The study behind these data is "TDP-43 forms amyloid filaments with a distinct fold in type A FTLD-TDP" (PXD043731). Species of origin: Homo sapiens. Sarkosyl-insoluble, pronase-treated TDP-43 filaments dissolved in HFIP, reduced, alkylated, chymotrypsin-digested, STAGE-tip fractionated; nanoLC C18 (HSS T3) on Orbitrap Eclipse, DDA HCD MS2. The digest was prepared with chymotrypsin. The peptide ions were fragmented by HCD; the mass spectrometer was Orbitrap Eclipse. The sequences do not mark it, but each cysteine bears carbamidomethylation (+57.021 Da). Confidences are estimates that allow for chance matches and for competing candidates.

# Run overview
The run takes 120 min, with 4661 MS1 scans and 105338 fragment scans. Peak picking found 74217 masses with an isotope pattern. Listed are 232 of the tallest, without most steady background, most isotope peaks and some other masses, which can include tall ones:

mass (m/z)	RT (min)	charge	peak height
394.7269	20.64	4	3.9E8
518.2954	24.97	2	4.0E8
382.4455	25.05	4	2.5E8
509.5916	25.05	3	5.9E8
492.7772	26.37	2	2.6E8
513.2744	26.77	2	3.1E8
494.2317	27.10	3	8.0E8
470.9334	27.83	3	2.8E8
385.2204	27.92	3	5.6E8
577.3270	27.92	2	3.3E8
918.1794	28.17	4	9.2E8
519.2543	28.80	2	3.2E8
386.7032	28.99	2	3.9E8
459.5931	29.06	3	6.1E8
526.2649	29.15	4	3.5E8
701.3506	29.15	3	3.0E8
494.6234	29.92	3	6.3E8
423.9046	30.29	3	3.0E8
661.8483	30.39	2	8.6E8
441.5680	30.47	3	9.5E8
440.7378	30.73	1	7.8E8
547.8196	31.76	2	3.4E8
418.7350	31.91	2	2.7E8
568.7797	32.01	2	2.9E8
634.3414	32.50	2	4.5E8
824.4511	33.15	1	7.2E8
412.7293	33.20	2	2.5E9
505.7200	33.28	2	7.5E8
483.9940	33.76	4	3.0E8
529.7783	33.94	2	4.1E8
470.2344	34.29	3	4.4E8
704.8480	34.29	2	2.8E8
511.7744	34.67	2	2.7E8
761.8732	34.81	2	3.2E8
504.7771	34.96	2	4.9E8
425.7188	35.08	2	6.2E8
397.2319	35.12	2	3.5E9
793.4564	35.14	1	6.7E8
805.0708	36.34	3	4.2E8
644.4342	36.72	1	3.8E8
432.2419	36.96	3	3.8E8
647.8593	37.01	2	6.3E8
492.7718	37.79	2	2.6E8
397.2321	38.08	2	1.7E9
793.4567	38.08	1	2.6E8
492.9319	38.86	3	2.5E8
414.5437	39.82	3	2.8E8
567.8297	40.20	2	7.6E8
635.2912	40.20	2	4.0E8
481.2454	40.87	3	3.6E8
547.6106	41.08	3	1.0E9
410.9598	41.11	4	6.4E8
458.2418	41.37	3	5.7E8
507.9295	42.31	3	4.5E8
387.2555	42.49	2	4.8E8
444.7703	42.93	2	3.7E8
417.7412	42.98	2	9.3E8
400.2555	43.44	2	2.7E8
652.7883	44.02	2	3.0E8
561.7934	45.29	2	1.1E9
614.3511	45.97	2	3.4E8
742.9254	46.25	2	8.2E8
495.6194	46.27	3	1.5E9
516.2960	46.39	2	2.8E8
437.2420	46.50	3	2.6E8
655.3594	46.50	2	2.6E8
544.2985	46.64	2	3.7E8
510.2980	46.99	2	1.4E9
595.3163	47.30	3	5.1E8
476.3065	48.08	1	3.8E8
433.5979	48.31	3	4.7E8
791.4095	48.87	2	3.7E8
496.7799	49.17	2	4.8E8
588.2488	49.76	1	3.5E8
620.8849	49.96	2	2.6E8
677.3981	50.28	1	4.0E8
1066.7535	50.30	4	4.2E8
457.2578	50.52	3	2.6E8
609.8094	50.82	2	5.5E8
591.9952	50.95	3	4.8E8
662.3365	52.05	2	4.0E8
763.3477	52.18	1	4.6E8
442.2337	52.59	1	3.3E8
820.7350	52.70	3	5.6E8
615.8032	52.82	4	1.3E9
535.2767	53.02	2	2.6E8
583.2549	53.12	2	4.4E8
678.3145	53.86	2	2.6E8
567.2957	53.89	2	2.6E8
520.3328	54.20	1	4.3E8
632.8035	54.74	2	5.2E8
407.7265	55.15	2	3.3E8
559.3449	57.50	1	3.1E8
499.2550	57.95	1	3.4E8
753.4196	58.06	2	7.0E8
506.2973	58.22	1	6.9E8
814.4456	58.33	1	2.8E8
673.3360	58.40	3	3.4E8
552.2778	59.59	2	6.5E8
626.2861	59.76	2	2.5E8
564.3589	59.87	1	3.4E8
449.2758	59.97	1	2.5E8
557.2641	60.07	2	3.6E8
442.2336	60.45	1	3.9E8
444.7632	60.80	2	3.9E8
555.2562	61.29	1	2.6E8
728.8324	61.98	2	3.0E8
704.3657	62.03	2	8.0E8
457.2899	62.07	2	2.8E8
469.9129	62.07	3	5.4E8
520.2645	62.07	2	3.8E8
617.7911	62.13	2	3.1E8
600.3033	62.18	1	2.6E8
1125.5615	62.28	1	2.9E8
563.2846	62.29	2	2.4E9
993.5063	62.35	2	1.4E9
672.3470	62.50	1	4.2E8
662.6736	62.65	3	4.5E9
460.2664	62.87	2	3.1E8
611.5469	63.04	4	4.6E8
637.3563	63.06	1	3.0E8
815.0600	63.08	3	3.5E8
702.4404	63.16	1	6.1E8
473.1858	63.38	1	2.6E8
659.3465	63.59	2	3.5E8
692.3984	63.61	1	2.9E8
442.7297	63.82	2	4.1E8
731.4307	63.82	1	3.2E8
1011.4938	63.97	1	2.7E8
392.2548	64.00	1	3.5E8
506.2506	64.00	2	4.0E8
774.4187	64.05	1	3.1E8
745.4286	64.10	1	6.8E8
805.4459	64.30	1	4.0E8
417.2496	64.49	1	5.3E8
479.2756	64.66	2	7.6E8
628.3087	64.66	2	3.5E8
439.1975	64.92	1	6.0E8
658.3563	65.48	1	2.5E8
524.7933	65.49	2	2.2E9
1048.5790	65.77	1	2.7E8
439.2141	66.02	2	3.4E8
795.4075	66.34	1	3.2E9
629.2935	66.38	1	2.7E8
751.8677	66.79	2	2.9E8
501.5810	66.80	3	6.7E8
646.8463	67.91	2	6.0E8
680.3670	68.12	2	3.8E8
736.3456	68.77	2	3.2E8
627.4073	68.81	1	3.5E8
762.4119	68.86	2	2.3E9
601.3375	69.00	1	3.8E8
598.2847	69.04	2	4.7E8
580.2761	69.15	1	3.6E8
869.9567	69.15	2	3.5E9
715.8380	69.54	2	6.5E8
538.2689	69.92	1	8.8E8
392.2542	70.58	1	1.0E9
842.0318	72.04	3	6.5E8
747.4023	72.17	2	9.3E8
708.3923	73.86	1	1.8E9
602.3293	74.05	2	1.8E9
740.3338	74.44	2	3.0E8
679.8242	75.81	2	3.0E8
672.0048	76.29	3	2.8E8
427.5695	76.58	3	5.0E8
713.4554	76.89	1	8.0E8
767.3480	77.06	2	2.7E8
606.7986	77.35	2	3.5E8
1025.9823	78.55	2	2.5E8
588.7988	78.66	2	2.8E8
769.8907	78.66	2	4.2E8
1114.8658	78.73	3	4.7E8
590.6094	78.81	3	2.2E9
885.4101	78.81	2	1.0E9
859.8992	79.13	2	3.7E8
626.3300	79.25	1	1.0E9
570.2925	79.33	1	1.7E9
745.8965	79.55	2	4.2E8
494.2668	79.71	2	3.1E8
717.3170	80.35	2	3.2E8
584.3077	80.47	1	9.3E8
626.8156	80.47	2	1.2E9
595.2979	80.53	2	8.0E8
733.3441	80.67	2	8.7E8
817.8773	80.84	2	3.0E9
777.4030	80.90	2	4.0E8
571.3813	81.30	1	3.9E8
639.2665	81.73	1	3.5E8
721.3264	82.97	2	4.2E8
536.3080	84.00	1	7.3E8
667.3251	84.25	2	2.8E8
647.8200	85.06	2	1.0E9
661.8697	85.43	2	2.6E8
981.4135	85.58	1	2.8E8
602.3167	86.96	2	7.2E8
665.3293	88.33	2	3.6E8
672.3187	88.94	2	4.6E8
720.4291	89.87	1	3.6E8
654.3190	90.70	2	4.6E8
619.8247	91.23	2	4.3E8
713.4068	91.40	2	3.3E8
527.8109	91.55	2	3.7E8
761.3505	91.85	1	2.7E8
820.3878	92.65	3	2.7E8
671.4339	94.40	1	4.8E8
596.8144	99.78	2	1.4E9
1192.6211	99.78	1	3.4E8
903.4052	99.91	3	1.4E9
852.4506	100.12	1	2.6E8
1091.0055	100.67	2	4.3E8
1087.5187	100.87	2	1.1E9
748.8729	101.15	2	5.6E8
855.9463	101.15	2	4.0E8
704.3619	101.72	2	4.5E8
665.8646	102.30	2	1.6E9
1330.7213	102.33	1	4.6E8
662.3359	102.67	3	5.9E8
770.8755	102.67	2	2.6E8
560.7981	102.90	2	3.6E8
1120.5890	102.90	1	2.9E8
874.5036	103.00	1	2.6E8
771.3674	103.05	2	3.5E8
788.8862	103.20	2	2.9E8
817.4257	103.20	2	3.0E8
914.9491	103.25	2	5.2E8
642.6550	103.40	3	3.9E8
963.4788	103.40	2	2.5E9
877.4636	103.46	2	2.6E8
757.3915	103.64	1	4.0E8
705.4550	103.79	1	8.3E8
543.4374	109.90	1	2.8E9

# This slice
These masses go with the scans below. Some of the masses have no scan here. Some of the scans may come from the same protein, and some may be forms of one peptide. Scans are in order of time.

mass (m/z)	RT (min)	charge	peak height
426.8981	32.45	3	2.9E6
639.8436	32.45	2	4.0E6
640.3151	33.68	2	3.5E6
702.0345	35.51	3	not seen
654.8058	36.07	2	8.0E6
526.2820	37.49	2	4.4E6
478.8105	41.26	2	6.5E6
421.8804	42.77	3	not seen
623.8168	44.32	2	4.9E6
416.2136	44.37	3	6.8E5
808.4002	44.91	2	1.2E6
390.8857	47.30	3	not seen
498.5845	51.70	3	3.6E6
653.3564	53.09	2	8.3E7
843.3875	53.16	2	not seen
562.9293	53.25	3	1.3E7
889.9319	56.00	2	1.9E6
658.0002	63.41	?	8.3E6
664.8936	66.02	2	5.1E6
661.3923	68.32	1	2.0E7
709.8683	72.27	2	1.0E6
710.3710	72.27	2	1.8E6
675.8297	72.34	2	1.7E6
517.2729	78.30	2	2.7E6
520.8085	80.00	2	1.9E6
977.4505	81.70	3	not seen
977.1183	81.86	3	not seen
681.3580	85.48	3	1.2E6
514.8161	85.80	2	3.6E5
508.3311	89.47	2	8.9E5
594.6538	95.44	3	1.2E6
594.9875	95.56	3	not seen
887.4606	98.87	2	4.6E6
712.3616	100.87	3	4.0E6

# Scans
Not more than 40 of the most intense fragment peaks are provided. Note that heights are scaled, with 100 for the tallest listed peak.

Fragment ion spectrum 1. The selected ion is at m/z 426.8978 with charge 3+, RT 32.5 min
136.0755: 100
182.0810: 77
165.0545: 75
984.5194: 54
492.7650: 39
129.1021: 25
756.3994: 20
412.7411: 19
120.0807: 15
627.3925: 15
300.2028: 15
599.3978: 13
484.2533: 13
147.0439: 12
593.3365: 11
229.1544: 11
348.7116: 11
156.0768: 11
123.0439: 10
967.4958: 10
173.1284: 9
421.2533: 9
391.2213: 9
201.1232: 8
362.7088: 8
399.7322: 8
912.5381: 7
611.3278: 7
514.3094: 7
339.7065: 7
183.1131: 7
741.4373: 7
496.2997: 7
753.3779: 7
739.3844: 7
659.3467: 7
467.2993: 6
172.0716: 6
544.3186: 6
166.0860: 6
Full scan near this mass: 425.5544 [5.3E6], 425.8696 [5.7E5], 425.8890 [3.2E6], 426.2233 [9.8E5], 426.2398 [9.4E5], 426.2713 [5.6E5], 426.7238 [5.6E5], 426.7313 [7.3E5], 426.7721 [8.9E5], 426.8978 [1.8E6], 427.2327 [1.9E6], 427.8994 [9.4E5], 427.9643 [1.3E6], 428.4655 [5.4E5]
Explained peaks: 182.0810 y1 +Y, 514.3094 b5, 627.3925 b6 +L, 741.4373 b7 +N, 399.7322 b8^2+ +G, 984.5194 b10 +AD, 492.7650 b10^2+, 496.2997 b5-18, 362.7088 b7-17^2+, 391.2213 b8-17^2+, 967.4958 b10-17, 484.2533 b10-17^2+, 599.3978 a6, 172.0716 internal NG, 173.1284 internal SL-28, 183.1131 internal SL-18, 201.1232 internal SL, 136.0755 Imm-Y
What it could be:
1. RAKASLNGADIY: high

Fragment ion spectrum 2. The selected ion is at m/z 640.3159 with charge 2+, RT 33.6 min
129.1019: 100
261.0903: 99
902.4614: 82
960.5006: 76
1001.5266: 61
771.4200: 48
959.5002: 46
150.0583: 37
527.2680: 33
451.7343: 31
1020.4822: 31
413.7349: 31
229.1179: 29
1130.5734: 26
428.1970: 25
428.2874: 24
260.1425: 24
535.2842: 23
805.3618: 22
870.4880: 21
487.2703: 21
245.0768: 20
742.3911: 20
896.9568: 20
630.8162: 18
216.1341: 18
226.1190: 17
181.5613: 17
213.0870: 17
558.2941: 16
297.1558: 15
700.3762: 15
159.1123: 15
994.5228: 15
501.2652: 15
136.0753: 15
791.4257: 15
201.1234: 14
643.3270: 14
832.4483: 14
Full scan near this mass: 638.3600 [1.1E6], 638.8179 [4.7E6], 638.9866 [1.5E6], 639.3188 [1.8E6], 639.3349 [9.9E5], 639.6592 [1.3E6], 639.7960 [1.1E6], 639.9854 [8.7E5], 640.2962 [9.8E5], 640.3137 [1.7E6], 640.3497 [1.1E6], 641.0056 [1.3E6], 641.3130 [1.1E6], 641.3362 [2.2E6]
Explained peaks: 150.0583 y1 +M, 805.3618 y8, 1020.4822 y10 +SK, 260.1425 b2 +MK, 700.3762 b7, 771.4200 b8 +A, 902.4614 b9 +M, 451.7343 b9^2+, 1001.5266 b10 +V, 501.2652 b10^2+, 1130.5734 b11 +E, 261.0903 y2-18, 201.1234 internal VE-28, 216.1341 internal KS, 226.1190 internal PGA, 229.1179 internal VE, 297.1558 internal PGAA, 428.1970 internal PGAAM, 527.2680 internal PGAAMV
What it could be:
1. MKSKPGAAMVEM: high

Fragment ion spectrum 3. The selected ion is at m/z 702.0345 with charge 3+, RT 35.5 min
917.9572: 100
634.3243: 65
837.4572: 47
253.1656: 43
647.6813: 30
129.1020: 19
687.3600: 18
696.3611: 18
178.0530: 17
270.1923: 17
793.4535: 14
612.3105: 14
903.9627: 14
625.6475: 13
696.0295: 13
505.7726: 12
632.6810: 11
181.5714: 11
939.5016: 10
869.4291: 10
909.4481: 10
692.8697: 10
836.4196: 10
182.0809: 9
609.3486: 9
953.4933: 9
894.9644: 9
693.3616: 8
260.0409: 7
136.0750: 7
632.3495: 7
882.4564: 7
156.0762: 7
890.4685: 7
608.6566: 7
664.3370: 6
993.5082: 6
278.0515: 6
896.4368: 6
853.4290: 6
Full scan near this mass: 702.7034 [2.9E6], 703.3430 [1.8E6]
Explained peaks: 182.0809 y1 +Y, 696.3611 y6, 505.7726 y9^2+ +SAR, 634.3243 y11^2+ +QE, 869.4291 y16^2+, 917.9572 y17^2+ +P, 612.3105 y17^3+, 664.3370 y18^3+ +R, 270.1923 b2 +IR, 609.3486 b6, 837.4572 b8 +LD, 993.5082 y9-17, 909.4481 y17-17^2+, 253.1656 b2-17, 903.9627 b17-17^2+, 953.4933 b18-17^2+, 696.0295 precursor-18^3+, 136.0750 Imm-Y
What it could be:
1. IRPGNALDQESARRGTTVY: fairly high

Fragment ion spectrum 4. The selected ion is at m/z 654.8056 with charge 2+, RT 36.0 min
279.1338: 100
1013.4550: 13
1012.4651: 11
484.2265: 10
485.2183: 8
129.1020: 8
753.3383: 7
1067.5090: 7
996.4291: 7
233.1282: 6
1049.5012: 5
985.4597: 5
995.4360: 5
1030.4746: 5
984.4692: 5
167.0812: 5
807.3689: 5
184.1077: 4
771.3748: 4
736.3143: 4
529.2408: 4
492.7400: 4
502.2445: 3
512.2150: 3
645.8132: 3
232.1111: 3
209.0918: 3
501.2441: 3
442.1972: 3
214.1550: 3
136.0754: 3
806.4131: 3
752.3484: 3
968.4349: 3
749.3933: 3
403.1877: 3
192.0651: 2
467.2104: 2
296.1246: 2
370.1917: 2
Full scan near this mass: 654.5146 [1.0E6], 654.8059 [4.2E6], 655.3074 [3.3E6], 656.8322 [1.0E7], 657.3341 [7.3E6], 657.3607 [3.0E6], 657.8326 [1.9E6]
Explained peaks: 279.1338 y2 +PY, 442.1972 y3 +Y, 807.3689 y7, 1049.5012 y9 +KN, 502.2445 b4, 1030.4746 b9, 370.1917 b3-18, 485.2183 b4-17, 752.3484 b7-18, 753.3383 b7-17, 1012.4651 b9-18, 1013.4550 b9-17, 232.1111 a2, 529.2408 internal PNGPY, 136.0754 Imm-Y
What it could be:
1. QMKNPNGPYPY: fairly high

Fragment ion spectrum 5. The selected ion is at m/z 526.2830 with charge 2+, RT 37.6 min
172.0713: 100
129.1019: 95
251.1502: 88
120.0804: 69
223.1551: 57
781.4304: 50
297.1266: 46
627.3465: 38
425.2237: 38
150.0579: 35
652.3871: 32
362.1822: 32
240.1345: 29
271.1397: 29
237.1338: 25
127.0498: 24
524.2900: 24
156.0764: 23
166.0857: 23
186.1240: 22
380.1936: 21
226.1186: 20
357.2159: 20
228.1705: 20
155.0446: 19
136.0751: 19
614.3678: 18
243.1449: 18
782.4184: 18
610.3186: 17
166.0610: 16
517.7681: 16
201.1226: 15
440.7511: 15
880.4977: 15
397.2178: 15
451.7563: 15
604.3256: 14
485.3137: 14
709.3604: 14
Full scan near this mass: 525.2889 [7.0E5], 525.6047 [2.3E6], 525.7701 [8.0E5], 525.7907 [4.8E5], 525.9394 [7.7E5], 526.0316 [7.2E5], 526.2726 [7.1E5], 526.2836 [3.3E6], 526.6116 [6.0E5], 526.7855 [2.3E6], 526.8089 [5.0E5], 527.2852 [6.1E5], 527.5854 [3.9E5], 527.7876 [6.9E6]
Explained peaks: 150.0579 y1 +M, 297.1266 y2 +F, 425.2237 y3 +K, 524.2900 y4 +V, 652.3871 y5 +K, 781.4304 y6 +E, 880.4977 y7 +V, 440.7511 y7^2+, 172.0713 b2 +GN, 271.1397 b3 +V, 627.3465 b6 +EKV, 451.7563 b8^2+ +KF, 155.0446 b2-17, 610.3186 b6-17, 243.1449 a3, 517.7681 precursor-17^2+, 228.1705 internal KV, 357.2159 internal VEK, 120.0804 Imm-F
What it could be:
1. GNVEKVKFM: high

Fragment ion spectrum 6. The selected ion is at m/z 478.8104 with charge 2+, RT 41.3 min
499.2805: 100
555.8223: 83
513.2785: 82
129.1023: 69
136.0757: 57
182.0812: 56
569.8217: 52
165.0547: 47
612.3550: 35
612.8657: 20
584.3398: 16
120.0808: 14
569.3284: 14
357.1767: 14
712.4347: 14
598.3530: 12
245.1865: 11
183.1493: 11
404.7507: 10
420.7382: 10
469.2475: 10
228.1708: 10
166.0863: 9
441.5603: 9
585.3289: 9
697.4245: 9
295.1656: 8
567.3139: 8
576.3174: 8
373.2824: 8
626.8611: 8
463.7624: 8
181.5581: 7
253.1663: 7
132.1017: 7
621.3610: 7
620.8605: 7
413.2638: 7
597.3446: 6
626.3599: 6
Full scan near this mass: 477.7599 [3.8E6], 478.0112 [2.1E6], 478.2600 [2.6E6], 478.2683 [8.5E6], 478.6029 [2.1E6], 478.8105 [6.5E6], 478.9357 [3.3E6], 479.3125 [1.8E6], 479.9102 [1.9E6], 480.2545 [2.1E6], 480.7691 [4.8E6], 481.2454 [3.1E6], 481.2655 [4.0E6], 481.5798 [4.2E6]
Explained peaks: 132.1017 y1 +L, 245.1865 y2 +L, 373.2824 y3 +K, 228.1708 b2 +VK, 584.3398 b5 +DLQ, 712.4347 b6 +K, 413.2638 b7^2+ +L, 567.3139 b5-17, 404.7507 b7-17^2+
What it could be:
1. VKDLQKLL: low

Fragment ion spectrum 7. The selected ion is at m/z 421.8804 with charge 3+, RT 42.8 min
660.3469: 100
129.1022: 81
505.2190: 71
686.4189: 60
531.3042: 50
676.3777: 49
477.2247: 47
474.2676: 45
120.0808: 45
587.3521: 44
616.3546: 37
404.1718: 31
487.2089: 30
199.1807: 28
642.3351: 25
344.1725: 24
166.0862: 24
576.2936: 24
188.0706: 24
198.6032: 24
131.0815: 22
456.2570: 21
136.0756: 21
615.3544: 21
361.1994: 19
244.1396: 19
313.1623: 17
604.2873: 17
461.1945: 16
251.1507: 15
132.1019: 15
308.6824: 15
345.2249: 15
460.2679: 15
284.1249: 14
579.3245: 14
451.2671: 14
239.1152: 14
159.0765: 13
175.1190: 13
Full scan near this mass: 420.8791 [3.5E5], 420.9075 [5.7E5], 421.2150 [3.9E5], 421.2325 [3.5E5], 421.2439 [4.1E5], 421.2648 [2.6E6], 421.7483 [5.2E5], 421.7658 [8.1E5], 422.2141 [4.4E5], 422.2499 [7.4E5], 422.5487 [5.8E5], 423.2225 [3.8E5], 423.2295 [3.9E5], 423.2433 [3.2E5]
Explained peaks: 361.1994 y2 +RW, 460.2679 y3 +V, 531.3042 y4 +A, 660.3469 y5 +E, 244.1396 b2 +RS, 404.1718 b3 +C, 505.2190 b4 +T, 604.2873 b5 +V, 344.1725 y2-17, 642.3351 y5-18, 487.2089 b4-18, 477.2247 a4, 576.2936 a5, 456.2570 internal EAVR
What it could be:
1. RSCTVEAVRW: high

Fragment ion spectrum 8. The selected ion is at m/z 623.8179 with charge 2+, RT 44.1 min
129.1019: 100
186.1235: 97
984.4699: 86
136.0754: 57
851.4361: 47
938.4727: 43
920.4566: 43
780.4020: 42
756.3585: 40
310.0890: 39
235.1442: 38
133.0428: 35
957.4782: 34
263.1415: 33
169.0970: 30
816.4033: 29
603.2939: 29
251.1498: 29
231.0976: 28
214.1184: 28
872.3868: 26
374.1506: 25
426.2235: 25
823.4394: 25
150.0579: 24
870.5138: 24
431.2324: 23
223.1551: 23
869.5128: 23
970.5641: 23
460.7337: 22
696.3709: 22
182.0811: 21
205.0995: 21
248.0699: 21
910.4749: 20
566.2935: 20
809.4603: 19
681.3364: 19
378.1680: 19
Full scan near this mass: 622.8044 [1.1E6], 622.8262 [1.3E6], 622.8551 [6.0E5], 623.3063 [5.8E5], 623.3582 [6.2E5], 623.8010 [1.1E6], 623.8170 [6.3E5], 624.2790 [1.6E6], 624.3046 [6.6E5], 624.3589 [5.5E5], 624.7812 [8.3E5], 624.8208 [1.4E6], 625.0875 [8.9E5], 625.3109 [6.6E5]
Explained peaks: 150.0579 y1 +M, 263.1415 y2 +I, 431.2324 y4 +PA, 214.1184 b2 +NV, 374.1506 b3 +C, 816.4033 b7, 186.1235 a2, 133.0428 Imm-C(cam)
What it could be:
1. NVCVSKQPAIM: high

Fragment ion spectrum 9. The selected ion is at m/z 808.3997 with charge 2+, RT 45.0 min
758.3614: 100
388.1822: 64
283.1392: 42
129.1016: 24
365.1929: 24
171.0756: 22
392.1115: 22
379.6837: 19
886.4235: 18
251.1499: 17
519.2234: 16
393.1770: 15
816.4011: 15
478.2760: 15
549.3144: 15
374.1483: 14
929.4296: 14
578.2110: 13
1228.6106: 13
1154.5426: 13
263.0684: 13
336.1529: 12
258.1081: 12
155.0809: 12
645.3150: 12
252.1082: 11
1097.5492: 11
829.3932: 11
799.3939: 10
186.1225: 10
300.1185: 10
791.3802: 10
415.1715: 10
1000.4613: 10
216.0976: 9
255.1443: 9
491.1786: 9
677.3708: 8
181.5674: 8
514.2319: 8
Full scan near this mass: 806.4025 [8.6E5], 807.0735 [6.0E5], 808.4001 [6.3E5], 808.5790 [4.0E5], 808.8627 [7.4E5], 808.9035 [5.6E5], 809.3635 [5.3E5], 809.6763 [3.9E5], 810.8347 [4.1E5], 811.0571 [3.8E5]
Relative to scan 8, the neutral mass is about 369.16 Da heavier. Shared peaks include that scan's b3 and b7. Moved by the same mass: scan 8's y1 to 519.2234 (y5 here).
Explained peaks: 388.1822 y4, 519.2234 y5 +M, 374.1483 b3 +NVC, 816.4011 b7, 1228.6106 b11, 216.0976 y2-18, 186.1225 a2, 799.3939 precursor-18^2+, 283.1392 internal PGQ
What it could be:
1. NVCVSKQPAIMPGQS: fairly high

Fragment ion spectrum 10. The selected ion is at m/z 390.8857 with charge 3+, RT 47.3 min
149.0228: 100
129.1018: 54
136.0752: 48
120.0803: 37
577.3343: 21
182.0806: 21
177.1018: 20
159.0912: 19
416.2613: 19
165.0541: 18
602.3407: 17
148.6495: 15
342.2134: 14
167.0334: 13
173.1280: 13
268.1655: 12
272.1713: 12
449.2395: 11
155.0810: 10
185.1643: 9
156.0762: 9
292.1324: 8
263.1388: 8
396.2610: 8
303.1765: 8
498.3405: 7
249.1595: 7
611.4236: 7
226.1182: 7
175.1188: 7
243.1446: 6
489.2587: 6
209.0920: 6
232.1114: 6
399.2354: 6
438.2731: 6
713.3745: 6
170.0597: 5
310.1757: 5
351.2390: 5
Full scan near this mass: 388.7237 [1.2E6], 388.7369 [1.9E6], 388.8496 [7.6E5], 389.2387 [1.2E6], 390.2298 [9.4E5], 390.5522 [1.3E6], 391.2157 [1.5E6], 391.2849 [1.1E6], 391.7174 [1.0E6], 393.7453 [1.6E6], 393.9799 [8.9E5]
Explained peaks: 416.2613 y3 +QRL, 602.3407 y4 +W, 243.1446 b2 +NK, 342.2134 b3 +V, 399.2354 y3-17, 713.3745 y5-18, 226.1182 b2-17, 159.0912 Imm-W
What it could be:
1. NKVPEWQRL with an M+1 precursor: high

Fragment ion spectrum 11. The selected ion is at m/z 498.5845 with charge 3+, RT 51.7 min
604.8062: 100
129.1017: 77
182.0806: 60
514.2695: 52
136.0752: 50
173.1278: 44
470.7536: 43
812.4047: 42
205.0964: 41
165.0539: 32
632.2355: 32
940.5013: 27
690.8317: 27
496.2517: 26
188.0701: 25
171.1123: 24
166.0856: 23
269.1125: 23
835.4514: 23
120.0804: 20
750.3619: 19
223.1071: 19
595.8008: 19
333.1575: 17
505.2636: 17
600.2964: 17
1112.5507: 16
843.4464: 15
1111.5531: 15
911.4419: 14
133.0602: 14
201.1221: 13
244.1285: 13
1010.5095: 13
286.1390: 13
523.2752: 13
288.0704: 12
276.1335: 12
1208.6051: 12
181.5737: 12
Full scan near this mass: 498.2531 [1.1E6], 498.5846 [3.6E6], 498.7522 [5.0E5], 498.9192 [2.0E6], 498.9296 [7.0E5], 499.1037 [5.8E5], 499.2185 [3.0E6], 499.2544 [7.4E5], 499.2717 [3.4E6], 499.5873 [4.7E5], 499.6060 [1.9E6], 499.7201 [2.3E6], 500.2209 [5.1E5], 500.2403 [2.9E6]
Explained peaks: 182.0806 y1 +Y, 269.1125 y2 +S, 911.4419 y7, 1010.5095 y8 +V, 1111.5531 y9 +T, 1208.6051 y10 +P, 604.8062 y10^2+, 690.8317 y12^2+ +GD, 171.1123 b2 +IG, 286.1390 b3 +D, 595.8008 y10-18^2+, 136.0752 Imm-Y, 1112.5507 y9 isotope
What it could be:
1. IGDPTVRWGDKSY: high

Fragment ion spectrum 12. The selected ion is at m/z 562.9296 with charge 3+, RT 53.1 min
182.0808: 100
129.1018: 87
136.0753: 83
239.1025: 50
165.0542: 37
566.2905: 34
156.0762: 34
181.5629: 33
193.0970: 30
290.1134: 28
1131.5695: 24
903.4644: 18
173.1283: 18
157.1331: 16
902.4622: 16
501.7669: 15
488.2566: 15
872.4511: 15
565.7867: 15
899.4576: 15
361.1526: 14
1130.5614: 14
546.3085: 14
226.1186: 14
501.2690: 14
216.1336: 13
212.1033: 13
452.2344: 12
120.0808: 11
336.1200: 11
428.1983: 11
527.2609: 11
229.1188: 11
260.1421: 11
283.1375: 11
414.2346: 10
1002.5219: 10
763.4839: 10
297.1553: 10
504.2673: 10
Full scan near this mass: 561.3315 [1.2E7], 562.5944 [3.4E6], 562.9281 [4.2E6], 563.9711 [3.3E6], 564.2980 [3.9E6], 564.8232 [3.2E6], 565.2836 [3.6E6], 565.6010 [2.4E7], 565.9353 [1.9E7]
Explained peaks: 182.0808 y1 +Y, 239.1025 y2 +G, 260.1421 b2 +MK, 902.4622 b9, 501.2690 b10^2+ +V, 1130.5614 b11 +E, 565.7867 b11^2+, 336.1200 y3-18, 226.1186 internal PGA, 297.1553 internal PGAA, 428.1983 internal PGAAM, 527.2609 internal PGAAMV, 136.0753 Imm-Y, 501.7669 b10^2+ isotope, 566.2905 b11^2+ isotope, 903.4644 b9 isotope, 1131.5695 b11 isotope
What it could be:
1. MKSKPGAAMVEMADGY with an M+1 precursor: fairly high

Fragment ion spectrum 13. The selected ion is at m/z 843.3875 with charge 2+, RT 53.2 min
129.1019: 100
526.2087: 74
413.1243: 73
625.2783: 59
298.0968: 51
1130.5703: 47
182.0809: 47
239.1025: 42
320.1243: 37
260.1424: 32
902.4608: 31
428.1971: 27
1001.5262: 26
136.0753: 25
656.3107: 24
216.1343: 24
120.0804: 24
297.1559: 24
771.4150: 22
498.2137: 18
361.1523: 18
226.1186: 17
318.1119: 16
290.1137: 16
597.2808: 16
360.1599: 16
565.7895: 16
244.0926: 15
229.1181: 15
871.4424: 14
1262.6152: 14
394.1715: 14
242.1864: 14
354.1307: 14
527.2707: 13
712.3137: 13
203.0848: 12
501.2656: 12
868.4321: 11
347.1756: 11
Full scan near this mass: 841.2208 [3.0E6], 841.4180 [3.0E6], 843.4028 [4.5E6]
Relative to scan 2, this peptide measures about 406.14 Da heavier. Recurring here: that scan's b2, b8, b9, b10, b10^2+ and b11.
Explained peaks: 182.0809 y1 +Y, 239.1025 y2 +G, 354.1307 y3 +D, 260.1424 b2 +MK, 347.1756 b3 +S, 771.4150 b8, 902.4608 b9 +M, 1001.5262 b10 +V, 501.2656 b10^2+, 1130.5703 b11 +E, 565.7895 b11^2+, 226.1186 internal PGA, 244.0926 internal ADG, 297.1559 internal PGAA, 318.1119 internal MAD, 360.1599 internal MVE, 428.1971 internal PGAAM, 136.0753 Imm-Y
What it could be:
1. MKSKPGAAMVEMADGY: high

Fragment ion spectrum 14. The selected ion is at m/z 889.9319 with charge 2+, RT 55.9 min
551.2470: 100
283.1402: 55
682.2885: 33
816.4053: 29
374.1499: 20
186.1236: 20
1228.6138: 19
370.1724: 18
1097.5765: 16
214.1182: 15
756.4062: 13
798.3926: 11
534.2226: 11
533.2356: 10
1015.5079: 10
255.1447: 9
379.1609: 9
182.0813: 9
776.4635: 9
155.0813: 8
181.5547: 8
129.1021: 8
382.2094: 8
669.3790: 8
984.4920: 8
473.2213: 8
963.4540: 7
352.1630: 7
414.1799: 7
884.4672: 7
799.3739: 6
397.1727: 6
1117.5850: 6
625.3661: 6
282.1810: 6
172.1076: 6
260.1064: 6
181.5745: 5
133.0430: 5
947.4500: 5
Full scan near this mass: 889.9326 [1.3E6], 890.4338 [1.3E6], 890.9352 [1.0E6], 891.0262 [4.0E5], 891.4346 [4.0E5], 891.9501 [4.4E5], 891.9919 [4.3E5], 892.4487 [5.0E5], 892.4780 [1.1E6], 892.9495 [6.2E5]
Relative to scan 9, this peptide measures about 163.06 Da heavier. Shared peaks include that scan's b3, b7 and b11. Moved by the same mass: that scan's y4 to 551.2470 (y5 here), y5 to 682.2885 (y6 here).
Explained peaks: 182.0813 y1 +Y, 397.1727 y3 +QS, 551.2470 y5 +PG, 682.2885 y6 +M, 963.4540 y9 +PAI, 214.1182 b2 +NV, 374.1499 b3 +C, 473.2213 b4 +V, 816.4053 b7 +SKQ, 984.4920 b9 +PA, 1097.5765 b10 +I, 1228.6138 b11 +M, 379.1609 y3-18, 533.2356 y5-18, 534.2226 y5-17, 798.3926 b7-18, 799.3739 b7-17, 186.1236 a2, 155.0813 internal PG, 260.1064 internal VC, 282.1810 internal PAI, 283.1402 internal PGQ, 370.1724 internal PGQS, 414.1799 internal MPGQ, 133.0430 Imm-C(cam)
What it could be:
1. NVCVSKQPAIMPGQSY: high

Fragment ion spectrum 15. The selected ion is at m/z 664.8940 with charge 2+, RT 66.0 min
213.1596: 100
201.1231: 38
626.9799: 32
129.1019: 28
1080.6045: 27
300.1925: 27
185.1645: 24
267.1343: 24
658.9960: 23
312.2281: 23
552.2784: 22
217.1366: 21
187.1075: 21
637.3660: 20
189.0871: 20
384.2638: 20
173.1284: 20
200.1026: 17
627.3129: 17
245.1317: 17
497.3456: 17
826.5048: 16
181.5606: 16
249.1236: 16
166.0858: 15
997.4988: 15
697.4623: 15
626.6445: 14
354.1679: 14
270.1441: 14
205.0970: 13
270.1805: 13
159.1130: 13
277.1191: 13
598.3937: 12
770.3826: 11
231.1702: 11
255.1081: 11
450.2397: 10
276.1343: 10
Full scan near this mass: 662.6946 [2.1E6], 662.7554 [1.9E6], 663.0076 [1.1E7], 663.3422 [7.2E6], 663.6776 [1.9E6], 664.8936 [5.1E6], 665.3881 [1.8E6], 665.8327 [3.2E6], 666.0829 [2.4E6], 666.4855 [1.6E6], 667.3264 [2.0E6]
Explained peaks: 231.1702 y2 +VL, 384.2638 b4, 497.3456 b5 +I, 598.3937 b6 +T, 697.4623 b7 +V, 826.5048 b8 +E, 213.1596 y2-18, 300.1925 y3-18, 1080.6045 b11-18
What it could be:
1. LAKAITVENASVL: high

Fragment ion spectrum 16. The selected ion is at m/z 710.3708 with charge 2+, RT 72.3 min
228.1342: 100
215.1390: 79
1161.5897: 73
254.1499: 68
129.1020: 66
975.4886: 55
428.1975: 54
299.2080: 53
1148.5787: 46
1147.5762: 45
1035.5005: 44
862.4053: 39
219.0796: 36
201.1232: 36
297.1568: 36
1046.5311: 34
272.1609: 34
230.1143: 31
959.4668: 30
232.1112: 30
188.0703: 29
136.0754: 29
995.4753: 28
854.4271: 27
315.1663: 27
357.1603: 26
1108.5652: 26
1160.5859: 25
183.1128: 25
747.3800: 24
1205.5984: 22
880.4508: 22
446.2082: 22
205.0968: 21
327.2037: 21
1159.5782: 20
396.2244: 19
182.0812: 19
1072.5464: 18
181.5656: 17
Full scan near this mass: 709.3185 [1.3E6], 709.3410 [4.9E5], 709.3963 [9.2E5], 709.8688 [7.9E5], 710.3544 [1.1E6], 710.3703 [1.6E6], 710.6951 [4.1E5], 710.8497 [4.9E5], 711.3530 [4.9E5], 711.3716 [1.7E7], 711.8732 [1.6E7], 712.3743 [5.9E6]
Explained peaks: 205.0968 y1 +W, 747.3800 y6, 862.4053 y7 +D, 975.4886 y8 +L, 1046.5311 y9 +A, 1147.5762 y10 +T, 272.1609 b3 +ATV, 254.1499 b3-18, 1148.5787 y10 isotope
What it could be:
1. ATVTALDTERGVW with an M+1 precursor: high

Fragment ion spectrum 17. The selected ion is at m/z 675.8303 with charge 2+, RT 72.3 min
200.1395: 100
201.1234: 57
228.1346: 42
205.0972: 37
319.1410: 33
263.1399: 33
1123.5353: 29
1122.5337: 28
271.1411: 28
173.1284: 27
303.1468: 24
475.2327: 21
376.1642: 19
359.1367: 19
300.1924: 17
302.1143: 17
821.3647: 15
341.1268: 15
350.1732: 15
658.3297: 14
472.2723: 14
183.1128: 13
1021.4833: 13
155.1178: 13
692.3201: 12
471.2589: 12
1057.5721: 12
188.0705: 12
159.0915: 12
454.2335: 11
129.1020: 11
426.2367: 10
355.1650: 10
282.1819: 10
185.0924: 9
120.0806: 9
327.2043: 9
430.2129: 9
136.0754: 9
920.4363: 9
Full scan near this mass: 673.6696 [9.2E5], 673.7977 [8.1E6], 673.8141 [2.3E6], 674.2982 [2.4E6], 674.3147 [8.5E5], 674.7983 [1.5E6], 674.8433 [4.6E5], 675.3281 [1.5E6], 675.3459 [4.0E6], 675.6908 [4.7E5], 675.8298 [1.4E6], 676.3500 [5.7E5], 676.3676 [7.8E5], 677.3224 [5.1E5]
Explained peaks: 303.1468 y2 +HF, 692.3201 y5 +NFQ, 821.3647 y6 +E, 920.4363 y7 +V, 1021.4833 y8 +T, 1122.5337 y9 +T, 228.1346 b2 +NI, 200.1395 a2, 120.0806 Imm-F, 1123.5353 y9 isotope
What it could be:
1. NITTVENFQHF with an M+1 precursor: high

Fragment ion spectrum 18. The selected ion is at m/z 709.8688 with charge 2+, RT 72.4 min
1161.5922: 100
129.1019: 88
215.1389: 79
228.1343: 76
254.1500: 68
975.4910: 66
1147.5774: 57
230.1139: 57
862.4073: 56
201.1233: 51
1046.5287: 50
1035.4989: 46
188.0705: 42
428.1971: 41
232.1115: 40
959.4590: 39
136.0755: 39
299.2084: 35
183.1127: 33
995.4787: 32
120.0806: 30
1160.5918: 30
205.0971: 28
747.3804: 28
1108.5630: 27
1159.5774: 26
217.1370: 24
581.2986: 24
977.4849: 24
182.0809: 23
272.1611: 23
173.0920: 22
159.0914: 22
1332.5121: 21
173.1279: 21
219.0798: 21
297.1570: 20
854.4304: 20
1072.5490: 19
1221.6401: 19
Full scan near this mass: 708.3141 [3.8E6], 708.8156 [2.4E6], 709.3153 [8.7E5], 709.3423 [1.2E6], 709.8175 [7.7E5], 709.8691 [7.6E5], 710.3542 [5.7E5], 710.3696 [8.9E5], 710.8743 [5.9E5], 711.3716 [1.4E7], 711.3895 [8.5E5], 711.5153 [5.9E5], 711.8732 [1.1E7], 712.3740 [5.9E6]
Explained peaks: 205.0971 y1 +W, 747.3804 y6, 862.4073 y7 +D, 975.4910 y8 +L, 1046.5287 y9 +A, 1147.5774 y10 +T, 173.0920 b2 +AT, 272.1611 b3 +V, 254.1500 b3-18, 159.0914 Imm-W
What it could be:
1. ATVTALDTERGVW: high

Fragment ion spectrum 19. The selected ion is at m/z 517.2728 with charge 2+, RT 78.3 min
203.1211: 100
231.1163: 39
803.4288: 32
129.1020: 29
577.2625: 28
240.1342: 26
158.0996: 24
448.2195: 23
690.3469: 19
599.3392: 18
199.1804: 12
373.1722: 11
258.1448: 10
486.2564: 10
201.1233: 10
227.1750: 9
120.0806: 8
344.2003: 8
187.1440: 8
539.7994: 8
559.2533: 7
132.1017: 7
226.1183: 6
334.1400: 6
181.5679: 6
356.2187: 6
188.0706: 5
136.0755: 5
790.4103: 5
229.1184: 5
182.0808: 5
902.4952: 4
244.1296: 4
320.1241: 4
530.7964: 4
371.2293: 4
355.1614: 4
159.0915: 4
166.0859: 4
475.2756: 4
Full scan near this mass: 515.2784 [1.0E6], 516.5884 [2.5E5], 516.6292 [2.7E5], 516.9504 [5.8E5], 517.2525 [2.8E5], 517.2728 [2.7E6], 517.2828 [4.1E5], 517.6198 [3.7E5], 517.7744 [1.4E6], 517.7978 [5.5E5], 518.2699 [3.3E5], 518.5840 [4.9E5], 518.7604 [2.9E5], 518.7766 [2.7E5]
Explained peaks: 320.1241 y2 +DW, 448.2195 y3 +K, 577.2625 y4 +E, 690.3469 y5 +I, 803.4288 y6 +L, 902.4952 y7 +V, 231.1163 b2 +MV, 344.2003 b3 +L, 559.2533 y4-18, 203.1211 a2, 199.1804 internal LI-28, 227.1750 internal LI, 240.1342 internal EK-18, 244.1296 internal KD, 258.1448 internal EK, 355.1614 internal EKD-18, 356.2187 internal LIE, 371.2293 internal IEK, 373.1722 internal EKD, 486.2564 internal IEKD, 159.0915 Imm-W
What it could be:
1. MVLIEKDW: high

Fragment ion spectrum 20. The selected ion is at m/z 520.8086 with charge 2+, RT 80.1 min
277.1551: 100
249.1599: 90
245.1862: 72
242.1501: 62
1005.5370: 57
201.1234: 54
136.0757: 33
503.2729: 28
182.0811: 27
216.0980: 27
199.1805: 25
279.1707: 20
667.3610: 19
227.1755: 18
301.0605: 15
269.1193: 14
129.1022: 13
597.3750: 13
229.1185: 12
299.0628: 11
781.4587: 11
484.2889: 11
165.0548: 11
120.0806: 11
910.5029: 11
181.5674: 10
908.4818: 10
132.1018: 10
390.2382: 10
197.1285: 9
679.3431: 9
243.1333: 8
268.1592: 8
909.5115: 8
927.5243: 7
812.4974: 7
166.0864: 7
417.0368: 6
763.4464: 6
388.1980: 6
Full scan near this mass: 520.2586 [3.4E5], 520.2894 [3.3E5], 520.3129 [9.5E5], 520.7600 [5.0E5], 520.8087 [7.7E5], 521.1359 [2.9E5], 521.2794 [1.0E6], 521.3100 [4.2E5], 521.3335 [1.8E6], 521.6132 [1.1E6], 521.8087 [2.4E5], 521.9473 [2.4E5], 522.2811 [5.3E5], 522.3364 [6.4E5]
Explained peaks: 132.1018 y1 +L, 812.4974 y7, 927.5243 y8 +D, 229.1185 b2 +LD, 484.2889 b4 +VR, 597.3750 b5 +I, 781.4587 b7 +PS, 909.5115 b8 +Q, 242.1501 y2-18, 243.1333 y2-17, 910.5029 y8-17, 763.4464 b7-18, 201.1234 a2
What it could be:
1. LDVRIPSQL: high

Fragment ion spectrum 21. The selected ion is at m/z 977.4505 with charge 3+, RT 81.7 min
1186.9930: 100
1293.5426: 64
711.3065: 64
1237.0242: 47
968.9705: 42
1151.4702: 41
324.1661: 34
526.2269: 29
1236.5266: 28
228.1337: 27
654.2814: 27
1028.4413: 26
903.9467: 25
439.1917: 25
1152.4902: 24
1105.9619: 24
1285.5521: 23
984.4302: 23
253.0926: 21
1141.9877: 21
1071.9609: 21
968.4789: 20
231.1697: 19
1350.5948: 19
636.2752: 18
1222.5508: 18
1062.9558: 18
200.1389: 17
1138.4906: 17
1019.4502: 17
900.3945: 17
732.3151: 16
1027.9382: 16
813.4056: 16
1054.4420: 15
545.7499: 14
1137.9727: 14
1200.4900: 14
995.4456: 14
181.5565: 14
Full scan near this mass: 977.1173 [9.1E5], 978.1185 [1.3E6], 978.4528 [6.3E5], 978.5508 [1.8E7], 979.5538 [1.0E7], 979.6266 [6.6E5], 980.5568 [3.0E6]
Explained peaks: 231.1697 y2 +VL, 324.1661 b3 +SVH, 439.1917 b4 +D, 526.2269 b5 +S, 654.2814 b6 +Q, 711.3065 b7 +G, 1019.4502 b10 +PPN, 545.7499 b11^2+ +A, 984.4302 b18^2+, 1027.9382 b19^2+ +S, 1151.4702 b21^2+ +SC, 1186.9930 b22^2+ +A, 1236.5266 b23^2+ +V, 1293.5426 b24^2+ +N, 636.2752 b6-18, 1062.9558 b20-17^2+, 200.1389 internal NL-28, 228.1337 internal NL, 253.0926 internal HD, 1028.4413 b19^2+ isotope, 1237.0242 b23^2+ isotope
What it could be:
1. SVHDSQGPPNANEDYREASSCAVNLVL with an M+1 precursor: high

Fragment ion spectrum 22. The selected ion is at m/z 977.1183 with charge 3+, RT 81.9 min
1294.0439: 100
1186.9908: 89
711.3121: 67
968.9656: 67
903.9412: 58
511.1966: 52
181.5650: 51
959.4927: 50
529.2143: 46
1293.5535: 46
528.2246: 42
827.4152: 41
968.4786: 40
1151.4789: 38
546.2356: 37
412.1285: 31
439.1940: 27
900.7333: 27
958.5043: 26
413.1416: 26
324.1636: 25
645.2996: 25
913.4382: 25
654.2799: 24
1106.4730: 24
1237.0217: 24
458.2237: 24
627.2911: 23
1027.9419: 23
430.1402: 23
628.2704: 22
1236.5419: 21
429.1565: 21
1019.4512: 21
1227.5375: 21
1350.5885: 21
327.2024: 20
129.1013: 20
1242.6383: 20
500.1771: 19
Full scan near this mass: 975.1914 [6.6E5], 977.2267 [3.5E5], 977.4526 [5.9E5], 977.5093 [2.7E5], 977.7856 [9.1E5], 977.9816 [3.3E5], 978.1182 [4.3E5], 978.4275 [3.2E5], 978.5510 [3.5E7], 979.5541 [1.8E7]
Explained peaks: 324.1636 b3 +SVH, 439.1940 b4 +D, 654.2799 b6 +SQ, 711.3121 b7 +G, 1019.4512 b10 +PPN, 1027.9419 b19^2+, 1151.4789 b21^2+ +SC, 1186.9908 b22^2+ +A, 1236.5419 b23^2+ +V, 1293.5535 b24^2+ +N, 1227.5375 b23-18^2+, 327.2024 internal VNL, 1294.0439 b24^2+ isotope
What it could be:
1. SVHDSQGPPNANEDYREASSCAVNLVL: fairly high

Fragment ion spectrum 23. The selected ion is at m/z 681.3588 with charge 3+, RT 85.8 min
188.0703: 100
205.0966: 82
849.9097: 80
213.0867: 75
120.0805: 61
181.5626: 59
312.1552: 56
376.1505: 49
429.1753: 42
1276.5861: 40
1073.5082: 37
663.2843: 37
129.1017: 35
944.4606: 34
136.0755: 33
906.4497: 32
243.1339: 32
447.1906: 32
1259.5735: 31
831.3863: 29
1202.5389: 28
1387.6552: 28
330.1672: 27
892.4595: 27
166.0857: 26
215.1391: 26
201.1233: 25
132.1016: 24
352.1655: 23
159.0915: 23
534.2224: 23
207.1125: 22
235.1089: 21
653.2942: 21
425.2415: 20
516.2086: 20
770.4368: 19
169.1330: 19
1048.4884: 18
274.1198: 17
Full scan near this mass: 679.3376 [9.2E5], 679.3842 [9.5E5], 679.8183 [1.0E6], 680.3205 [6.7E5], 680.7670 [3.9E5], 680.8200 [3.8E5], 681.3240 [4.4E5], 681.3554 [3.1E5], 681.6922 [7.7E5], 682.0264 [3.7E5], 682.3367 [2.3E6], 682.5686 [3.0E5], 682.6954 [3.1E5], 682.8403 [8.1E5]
Explained peaks: 132.1016 y1 +L, 831.3863 b8, 944.4606 b9 +L, 1073.5082 b10 +E, 1202.5389 b11 +E, 1259.5735 b12 +G, 1387.6552 b13 +K, 849.9097 b16^2+ +PVD, 906.4497 b17^2+ +L, 312.1552 internal PVD, 425.2415 internal PVDL
What it could be:
1. MDRISNGGLEEGKPVDLVL: high

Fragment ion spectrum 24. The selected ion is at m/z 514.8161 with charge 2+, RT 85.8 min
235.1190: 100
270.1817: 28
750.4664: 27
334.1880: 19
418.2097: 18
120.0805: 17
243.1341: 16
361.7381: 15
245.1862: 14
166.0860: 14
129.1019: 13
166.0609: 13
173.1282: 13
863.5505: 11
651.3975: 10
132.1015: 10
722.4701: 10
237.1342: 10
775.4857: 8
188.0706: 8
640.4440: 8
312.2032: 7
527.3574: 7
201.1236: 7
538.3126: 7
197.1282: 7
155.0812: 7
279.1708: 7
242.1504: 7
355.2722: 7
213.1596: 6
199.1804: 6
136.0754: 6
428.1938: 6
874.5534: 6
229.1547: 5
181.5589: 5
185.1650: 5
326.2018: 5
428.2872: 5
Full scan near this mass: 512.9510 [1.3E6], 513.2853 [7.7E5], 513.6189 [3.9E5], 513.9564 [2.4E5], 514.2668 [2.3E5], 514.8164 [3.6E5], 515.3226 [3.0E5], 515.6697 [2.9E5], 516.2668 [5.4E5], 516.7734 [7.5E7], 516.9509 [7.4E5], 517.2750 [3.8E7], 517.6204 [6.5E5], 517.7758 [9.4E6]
Explained peaks: 166.0860 y1 +F, 279.1708 y2 +I, 775.4857 y6, 874.5534 y7 +V, 155.0812 b2 +GP, 538.3126 b5 +VQR, 651.3975 b6 +I, 326.2018 b6^2+, 750.4664 b7 +V, 863.5505 b8 +I, 722.4701 a7, 120.0805 Imm-F
What it could be:
1. GPVQRIVIF: high

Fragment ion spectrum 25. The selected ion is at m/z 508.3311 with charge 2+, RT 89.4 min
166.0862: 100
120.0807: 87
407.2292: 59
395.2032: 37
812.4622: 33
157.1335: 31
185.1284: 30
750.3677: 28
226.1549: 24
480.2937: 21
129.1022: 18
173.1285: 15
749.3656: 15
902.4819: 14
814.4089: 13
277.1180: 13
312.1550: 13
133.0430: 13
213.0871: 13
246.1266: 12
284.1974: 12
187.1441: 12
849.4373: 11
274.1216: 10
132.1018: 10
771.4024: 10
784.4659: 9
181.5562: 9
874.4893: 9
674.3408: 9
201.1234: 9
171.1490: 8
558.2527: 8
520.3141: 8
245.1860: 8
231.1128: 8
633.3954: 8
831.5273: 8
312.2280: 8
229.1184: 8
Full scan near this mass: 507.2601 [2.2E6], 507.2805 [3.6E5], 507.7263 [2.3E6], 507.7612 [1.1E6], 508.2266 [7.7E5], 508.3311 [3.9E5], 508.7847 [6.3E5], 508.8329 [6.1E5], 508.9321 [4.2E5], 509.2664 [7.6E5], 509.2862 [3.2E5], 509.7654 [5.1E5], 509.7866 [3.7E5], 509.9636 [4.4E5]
Explained peaks: 407.2292 y3 +PKY, 520.3141 y4 +I, 633.3954 y5 +L, 831.5273 y7 +VV, 185.1284 b2 +AI, 284.1974 b3 +V, 157.1335 a2, 312.2280 internal IVV
What it could be:
1. AIVVLIPKY: fairly high

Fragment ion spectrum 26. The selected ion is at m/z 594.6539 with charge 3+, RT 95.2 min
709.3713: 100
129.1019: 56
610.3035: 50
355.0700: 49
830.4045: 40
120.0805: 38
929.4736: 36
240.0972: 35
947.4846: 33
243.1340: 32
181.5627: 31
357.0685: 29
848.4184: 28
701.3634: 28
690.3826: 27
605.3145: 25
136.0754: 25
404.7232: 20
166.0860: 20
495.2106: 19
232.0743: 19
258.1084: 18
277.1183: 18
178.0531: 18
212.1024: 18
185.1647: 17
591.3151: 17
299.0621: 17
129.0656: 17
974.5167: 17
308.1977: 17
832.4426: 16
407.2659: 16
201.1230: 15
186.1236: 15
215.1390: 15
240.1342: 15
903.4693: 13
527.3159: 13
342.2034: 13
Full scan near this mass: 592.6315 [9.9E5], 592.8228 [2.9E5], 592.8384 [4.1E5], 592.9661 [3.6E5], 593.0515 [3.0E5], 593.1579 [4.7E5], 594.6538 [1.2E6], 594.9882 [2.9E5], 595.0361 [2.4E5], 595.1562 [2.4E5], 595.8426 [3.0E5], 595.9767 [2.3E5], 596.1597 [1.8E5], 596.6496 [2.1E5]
Explained peaks: 605.3145 y5, 832.4426 y7 +NI, 974.5167 y9 +AA, 232.0743 b2 +AC, 610.3035 b6, 709.3713 b7 +V, 215.1390 y2-18, 308.1977 internal PPL, 407.2659 internal PPLV
What it could be:
1. ACAPPLVVAANIDEKTL: fairly high

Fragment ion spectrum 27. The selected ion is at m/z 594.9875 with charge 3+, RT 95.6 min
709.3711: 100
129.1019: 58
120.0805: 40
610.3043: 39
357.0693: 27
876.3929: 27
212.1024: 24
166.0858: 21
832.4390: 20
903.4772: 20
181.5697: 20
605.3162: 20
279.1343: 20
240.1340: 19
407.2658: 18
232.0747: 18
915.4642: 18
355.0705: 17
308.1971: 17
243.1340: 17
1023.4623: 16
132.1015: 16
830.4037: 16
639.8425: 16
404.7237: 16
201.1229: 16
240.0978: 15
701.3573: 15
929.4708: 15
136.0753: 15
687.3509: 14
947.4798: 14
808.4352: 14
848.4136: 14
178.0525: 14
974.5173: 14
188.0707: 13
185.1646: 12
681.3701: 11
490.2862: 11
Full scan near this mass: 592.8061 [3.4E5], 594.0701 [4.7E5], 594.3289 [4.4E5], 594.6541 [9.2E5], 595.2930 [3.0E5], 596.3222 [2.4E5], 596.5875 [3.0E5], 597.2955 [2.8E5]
Explained peaks: 132.1015 y1 +L, 490.2862 y4 +EKT, 605.3162 y5 +D, 832.4390 y7 +NI, 903.4772 y8 +A, 974.5173 y9 +A, 232.0747 b2 +AC, 610.3043 b6, 709.3711 b7 +V, 808.4352 b8 +V, 681.3701 a7, 308.1971 internal PPL, 407.2658 internal PPLV
What it could be:
1. ACAPPLVVAANIDEKTL with an M+1 precursor: high

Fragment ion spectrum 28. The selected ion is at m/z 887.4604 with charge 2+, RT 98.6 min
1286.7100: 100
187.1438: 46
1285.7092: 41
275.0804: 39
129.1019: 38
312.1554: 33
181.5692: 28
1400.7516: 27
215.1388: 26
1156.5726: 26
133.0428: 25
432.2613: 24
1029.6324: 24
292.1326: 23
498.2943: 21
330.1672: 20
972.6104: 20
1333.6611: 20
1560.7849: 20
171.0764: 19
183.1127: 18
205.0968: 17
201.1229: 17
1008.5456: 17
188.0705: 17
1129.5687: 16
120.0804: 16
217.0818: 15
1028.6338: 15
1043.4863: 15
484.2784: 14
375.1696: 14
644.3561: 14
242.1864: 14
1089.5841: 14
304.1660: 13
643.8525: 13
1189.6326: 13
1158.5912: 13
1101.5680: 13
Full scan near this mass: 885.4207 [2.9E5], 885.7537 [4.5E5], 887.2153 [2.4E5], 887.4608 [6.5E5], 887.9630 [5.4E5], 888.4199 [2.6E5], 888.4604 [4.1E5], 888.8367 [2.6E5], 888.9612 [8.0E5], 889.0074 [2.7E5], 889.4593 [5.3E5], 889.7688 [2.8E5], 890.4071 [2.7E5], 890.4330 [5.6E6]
Explained peaks: 1028.6338 y9, 1285.7092 y11 +PC, 215.1388 b2 +TI, 375.1696 b3 +C, 187.1438 a2, 120.0804 Imm-F, 133.0428 Imm-C(cam)
What it could be:
1. TICNPCGPVQRIVIF: low

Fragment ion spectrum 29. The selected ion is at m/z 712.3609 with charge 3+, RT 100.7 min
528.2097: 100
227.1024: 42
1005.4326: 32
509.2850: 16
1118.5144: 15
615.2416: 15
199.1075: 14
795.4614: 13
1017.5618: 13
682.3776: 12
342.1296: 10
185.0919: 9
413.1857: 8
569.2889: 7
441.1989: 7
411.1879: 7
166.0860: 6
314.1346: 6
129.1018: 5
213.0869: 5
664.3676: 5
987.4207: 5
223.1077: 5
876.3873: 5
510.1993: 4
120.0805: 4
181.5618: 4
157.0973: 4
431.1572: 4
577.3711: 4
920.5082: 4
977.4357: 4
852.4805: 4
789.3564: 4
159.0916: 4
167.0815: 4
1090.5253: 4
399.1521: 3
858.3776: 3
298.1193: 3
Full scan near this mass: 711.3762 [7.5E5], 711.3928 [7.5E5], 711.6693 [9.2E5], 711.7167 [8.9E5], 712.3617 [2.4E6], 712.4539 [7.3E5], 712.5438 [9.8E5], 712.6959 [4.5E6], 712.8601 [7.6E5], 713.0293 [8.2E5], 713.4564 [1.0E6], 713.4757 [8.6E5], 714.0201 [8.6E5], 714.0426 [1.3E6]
Explained peaks: 166.0860 y1 +F, 223.1077 y2 +G, 577.3711 y5 +KLI, 920.5082 y8 +DEV, 1017.5618 y9 +P, 509.2850 y9^2+, 789.3564 b8, 876.3873 b9 +S, 1005.4326 b10 +E, 1118.5144 b11 +I, 858.3776 b9-18, 987.4207 b10-18, 977.4357 a10, 1090.5253 a11, 342.1296 internal PDE, 441.1989 internal PDEV, 569.2889 internal PDEVK, 682.3776 internal PDEVKL, 120.0805 Imm-F
What it could be:
1. KLASGCDGSEIPDEVKLIGF: fairly high

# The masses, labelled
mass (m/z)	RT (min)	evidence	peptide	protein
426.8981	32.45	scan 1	RAKASLNGADIY	HNRNPL
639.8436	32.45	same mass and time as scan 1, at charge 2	RAKASLNGADIY	HNRNPL
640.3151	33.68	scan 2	MKSKPGAAMVEM	HNRNPL
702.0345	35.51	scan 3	IRPGNALDQESARRGTTVY	DIS3
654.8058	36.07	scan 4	QMKNPNGPYPY	HNRNPL
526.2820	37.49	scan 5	GNVEKVKFM	HNRNPL
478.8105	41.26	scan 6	VKDLQKLL (uncertain)	-
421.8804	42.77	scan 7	RSCTVEAVRW	CROT
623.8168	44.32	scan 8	NVCVSKQPAIM	HNRNPL
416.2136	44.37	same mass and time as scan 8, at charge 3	NVCVSKQPAIM	HNRNPL
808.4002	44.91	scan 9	NVCVSKQPAIMPGQS	HNRNPL
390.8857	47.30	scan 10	NKVPEWQRL with an M+1 precursor	DNAJC13
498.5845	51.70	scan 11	IGDPTVRWGDKSY	CROT
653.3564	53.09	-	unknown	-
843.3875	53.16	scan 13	MKSKPGAAMVEMADGY	HNRNPL
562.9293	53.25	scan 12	MKSKPGAAMVEMADGY with an M+1 precursor	HNRNPL
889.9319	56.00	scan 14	NVCVSKQPAIMPGQSY	HNRNPL
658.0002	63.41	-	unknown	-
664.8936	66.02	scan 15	LAKAITVENASVL	MTMR6
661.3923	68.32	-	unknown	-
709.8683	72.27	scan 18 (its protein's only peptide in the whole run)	ATVTALDTERGVW	KLHDC9 (rests on one peptide)
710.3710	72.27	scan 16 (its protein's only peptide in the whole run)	ATVTALDTERGVW with an M+1 precursor	KLHDC9 (rests on one peptide)
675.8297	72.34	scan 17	NITTVENFQHF with an M+1 precursor	UBA5
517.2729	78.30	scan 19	MVLIEKDW	MTMR6 (or a close relative)
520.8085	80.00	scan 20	LDVRIPSQL	CROT
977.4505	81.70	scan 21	SVHDSQGPPNANEDYREASSCAVNLVL with an M+1 precursor	STK39
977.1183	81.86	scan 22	SVHDSQGPPNANEDYREASSCAVNLVL	STK39
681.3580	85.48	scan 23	MDRISNGGLEEGKPVDLVL	UBA5
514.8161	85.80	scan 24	GPVQRIVIF	HNRNPL
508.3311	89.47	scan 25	AIVVLIPKY	DIS3
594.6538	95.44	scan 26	ACAPPLVVAANIDEKTL	UBA5
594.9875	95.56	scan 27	ACAPPLVVAANIDEKTL with an M+1 precursor	UBA5
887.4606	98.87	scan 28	TICNPCGPVQRIVIF (uncertain)	HNRNPL, if the peptide is right
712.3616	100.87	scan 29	KLASGCDGSEIPDEVKLIGF	STK39

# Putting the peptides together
- Scans 1, 2, 4, 5, 8, 9, 12, 13, 14 and 24: 9 peptides of Heterogeneous nuclear ribonucleoprotein L (HNRNPL, P14866). These scans cover residues 219-227, 246-257, 407-430, 450-465 and 566-576 of its 589 residues. Scan 28 may belong here too.
- Scans 3 and 25: 2 peptides of Exosome complex exonuclease RRP44 (DIS3, Q9Y2L1). These scans cover residues 513-531 and 859-867 of its 958 residues.
- Scans 7, 11 and 20: 3 peptides of Peroxisomal carnitine O-octanoyltransferase (CROT, Q9UKG9). These scans cover residues 91-99, 299-311 and 456-465 of its 612 residues.
- Scans 15 and 19: 2 peptides of Phosphatidylinositol-3,5-bisphosphate 3-phosphatase MTMR6 (MTMR6, Q9Y217). These scans cover residues 321-333 and 365-372 of its 621 residues. 1 of the peptides could also come from a close relative.
- Scans 17, 23, 26 and 27: 3 peptides of Ubiquitin-like modifier-activating enzyme 5 (UBA5, Q9GZZ9). These scans cover residues 150-179 and 228-244 of its 404 residues.
- Scans 21, 22 and 29: 2 peptides of STE20/SPS1-related proline-alanine-rich protein kinase (STK39, Q9UEW8). These scans cover residues 430-456 and 520-539 of its 545 residues.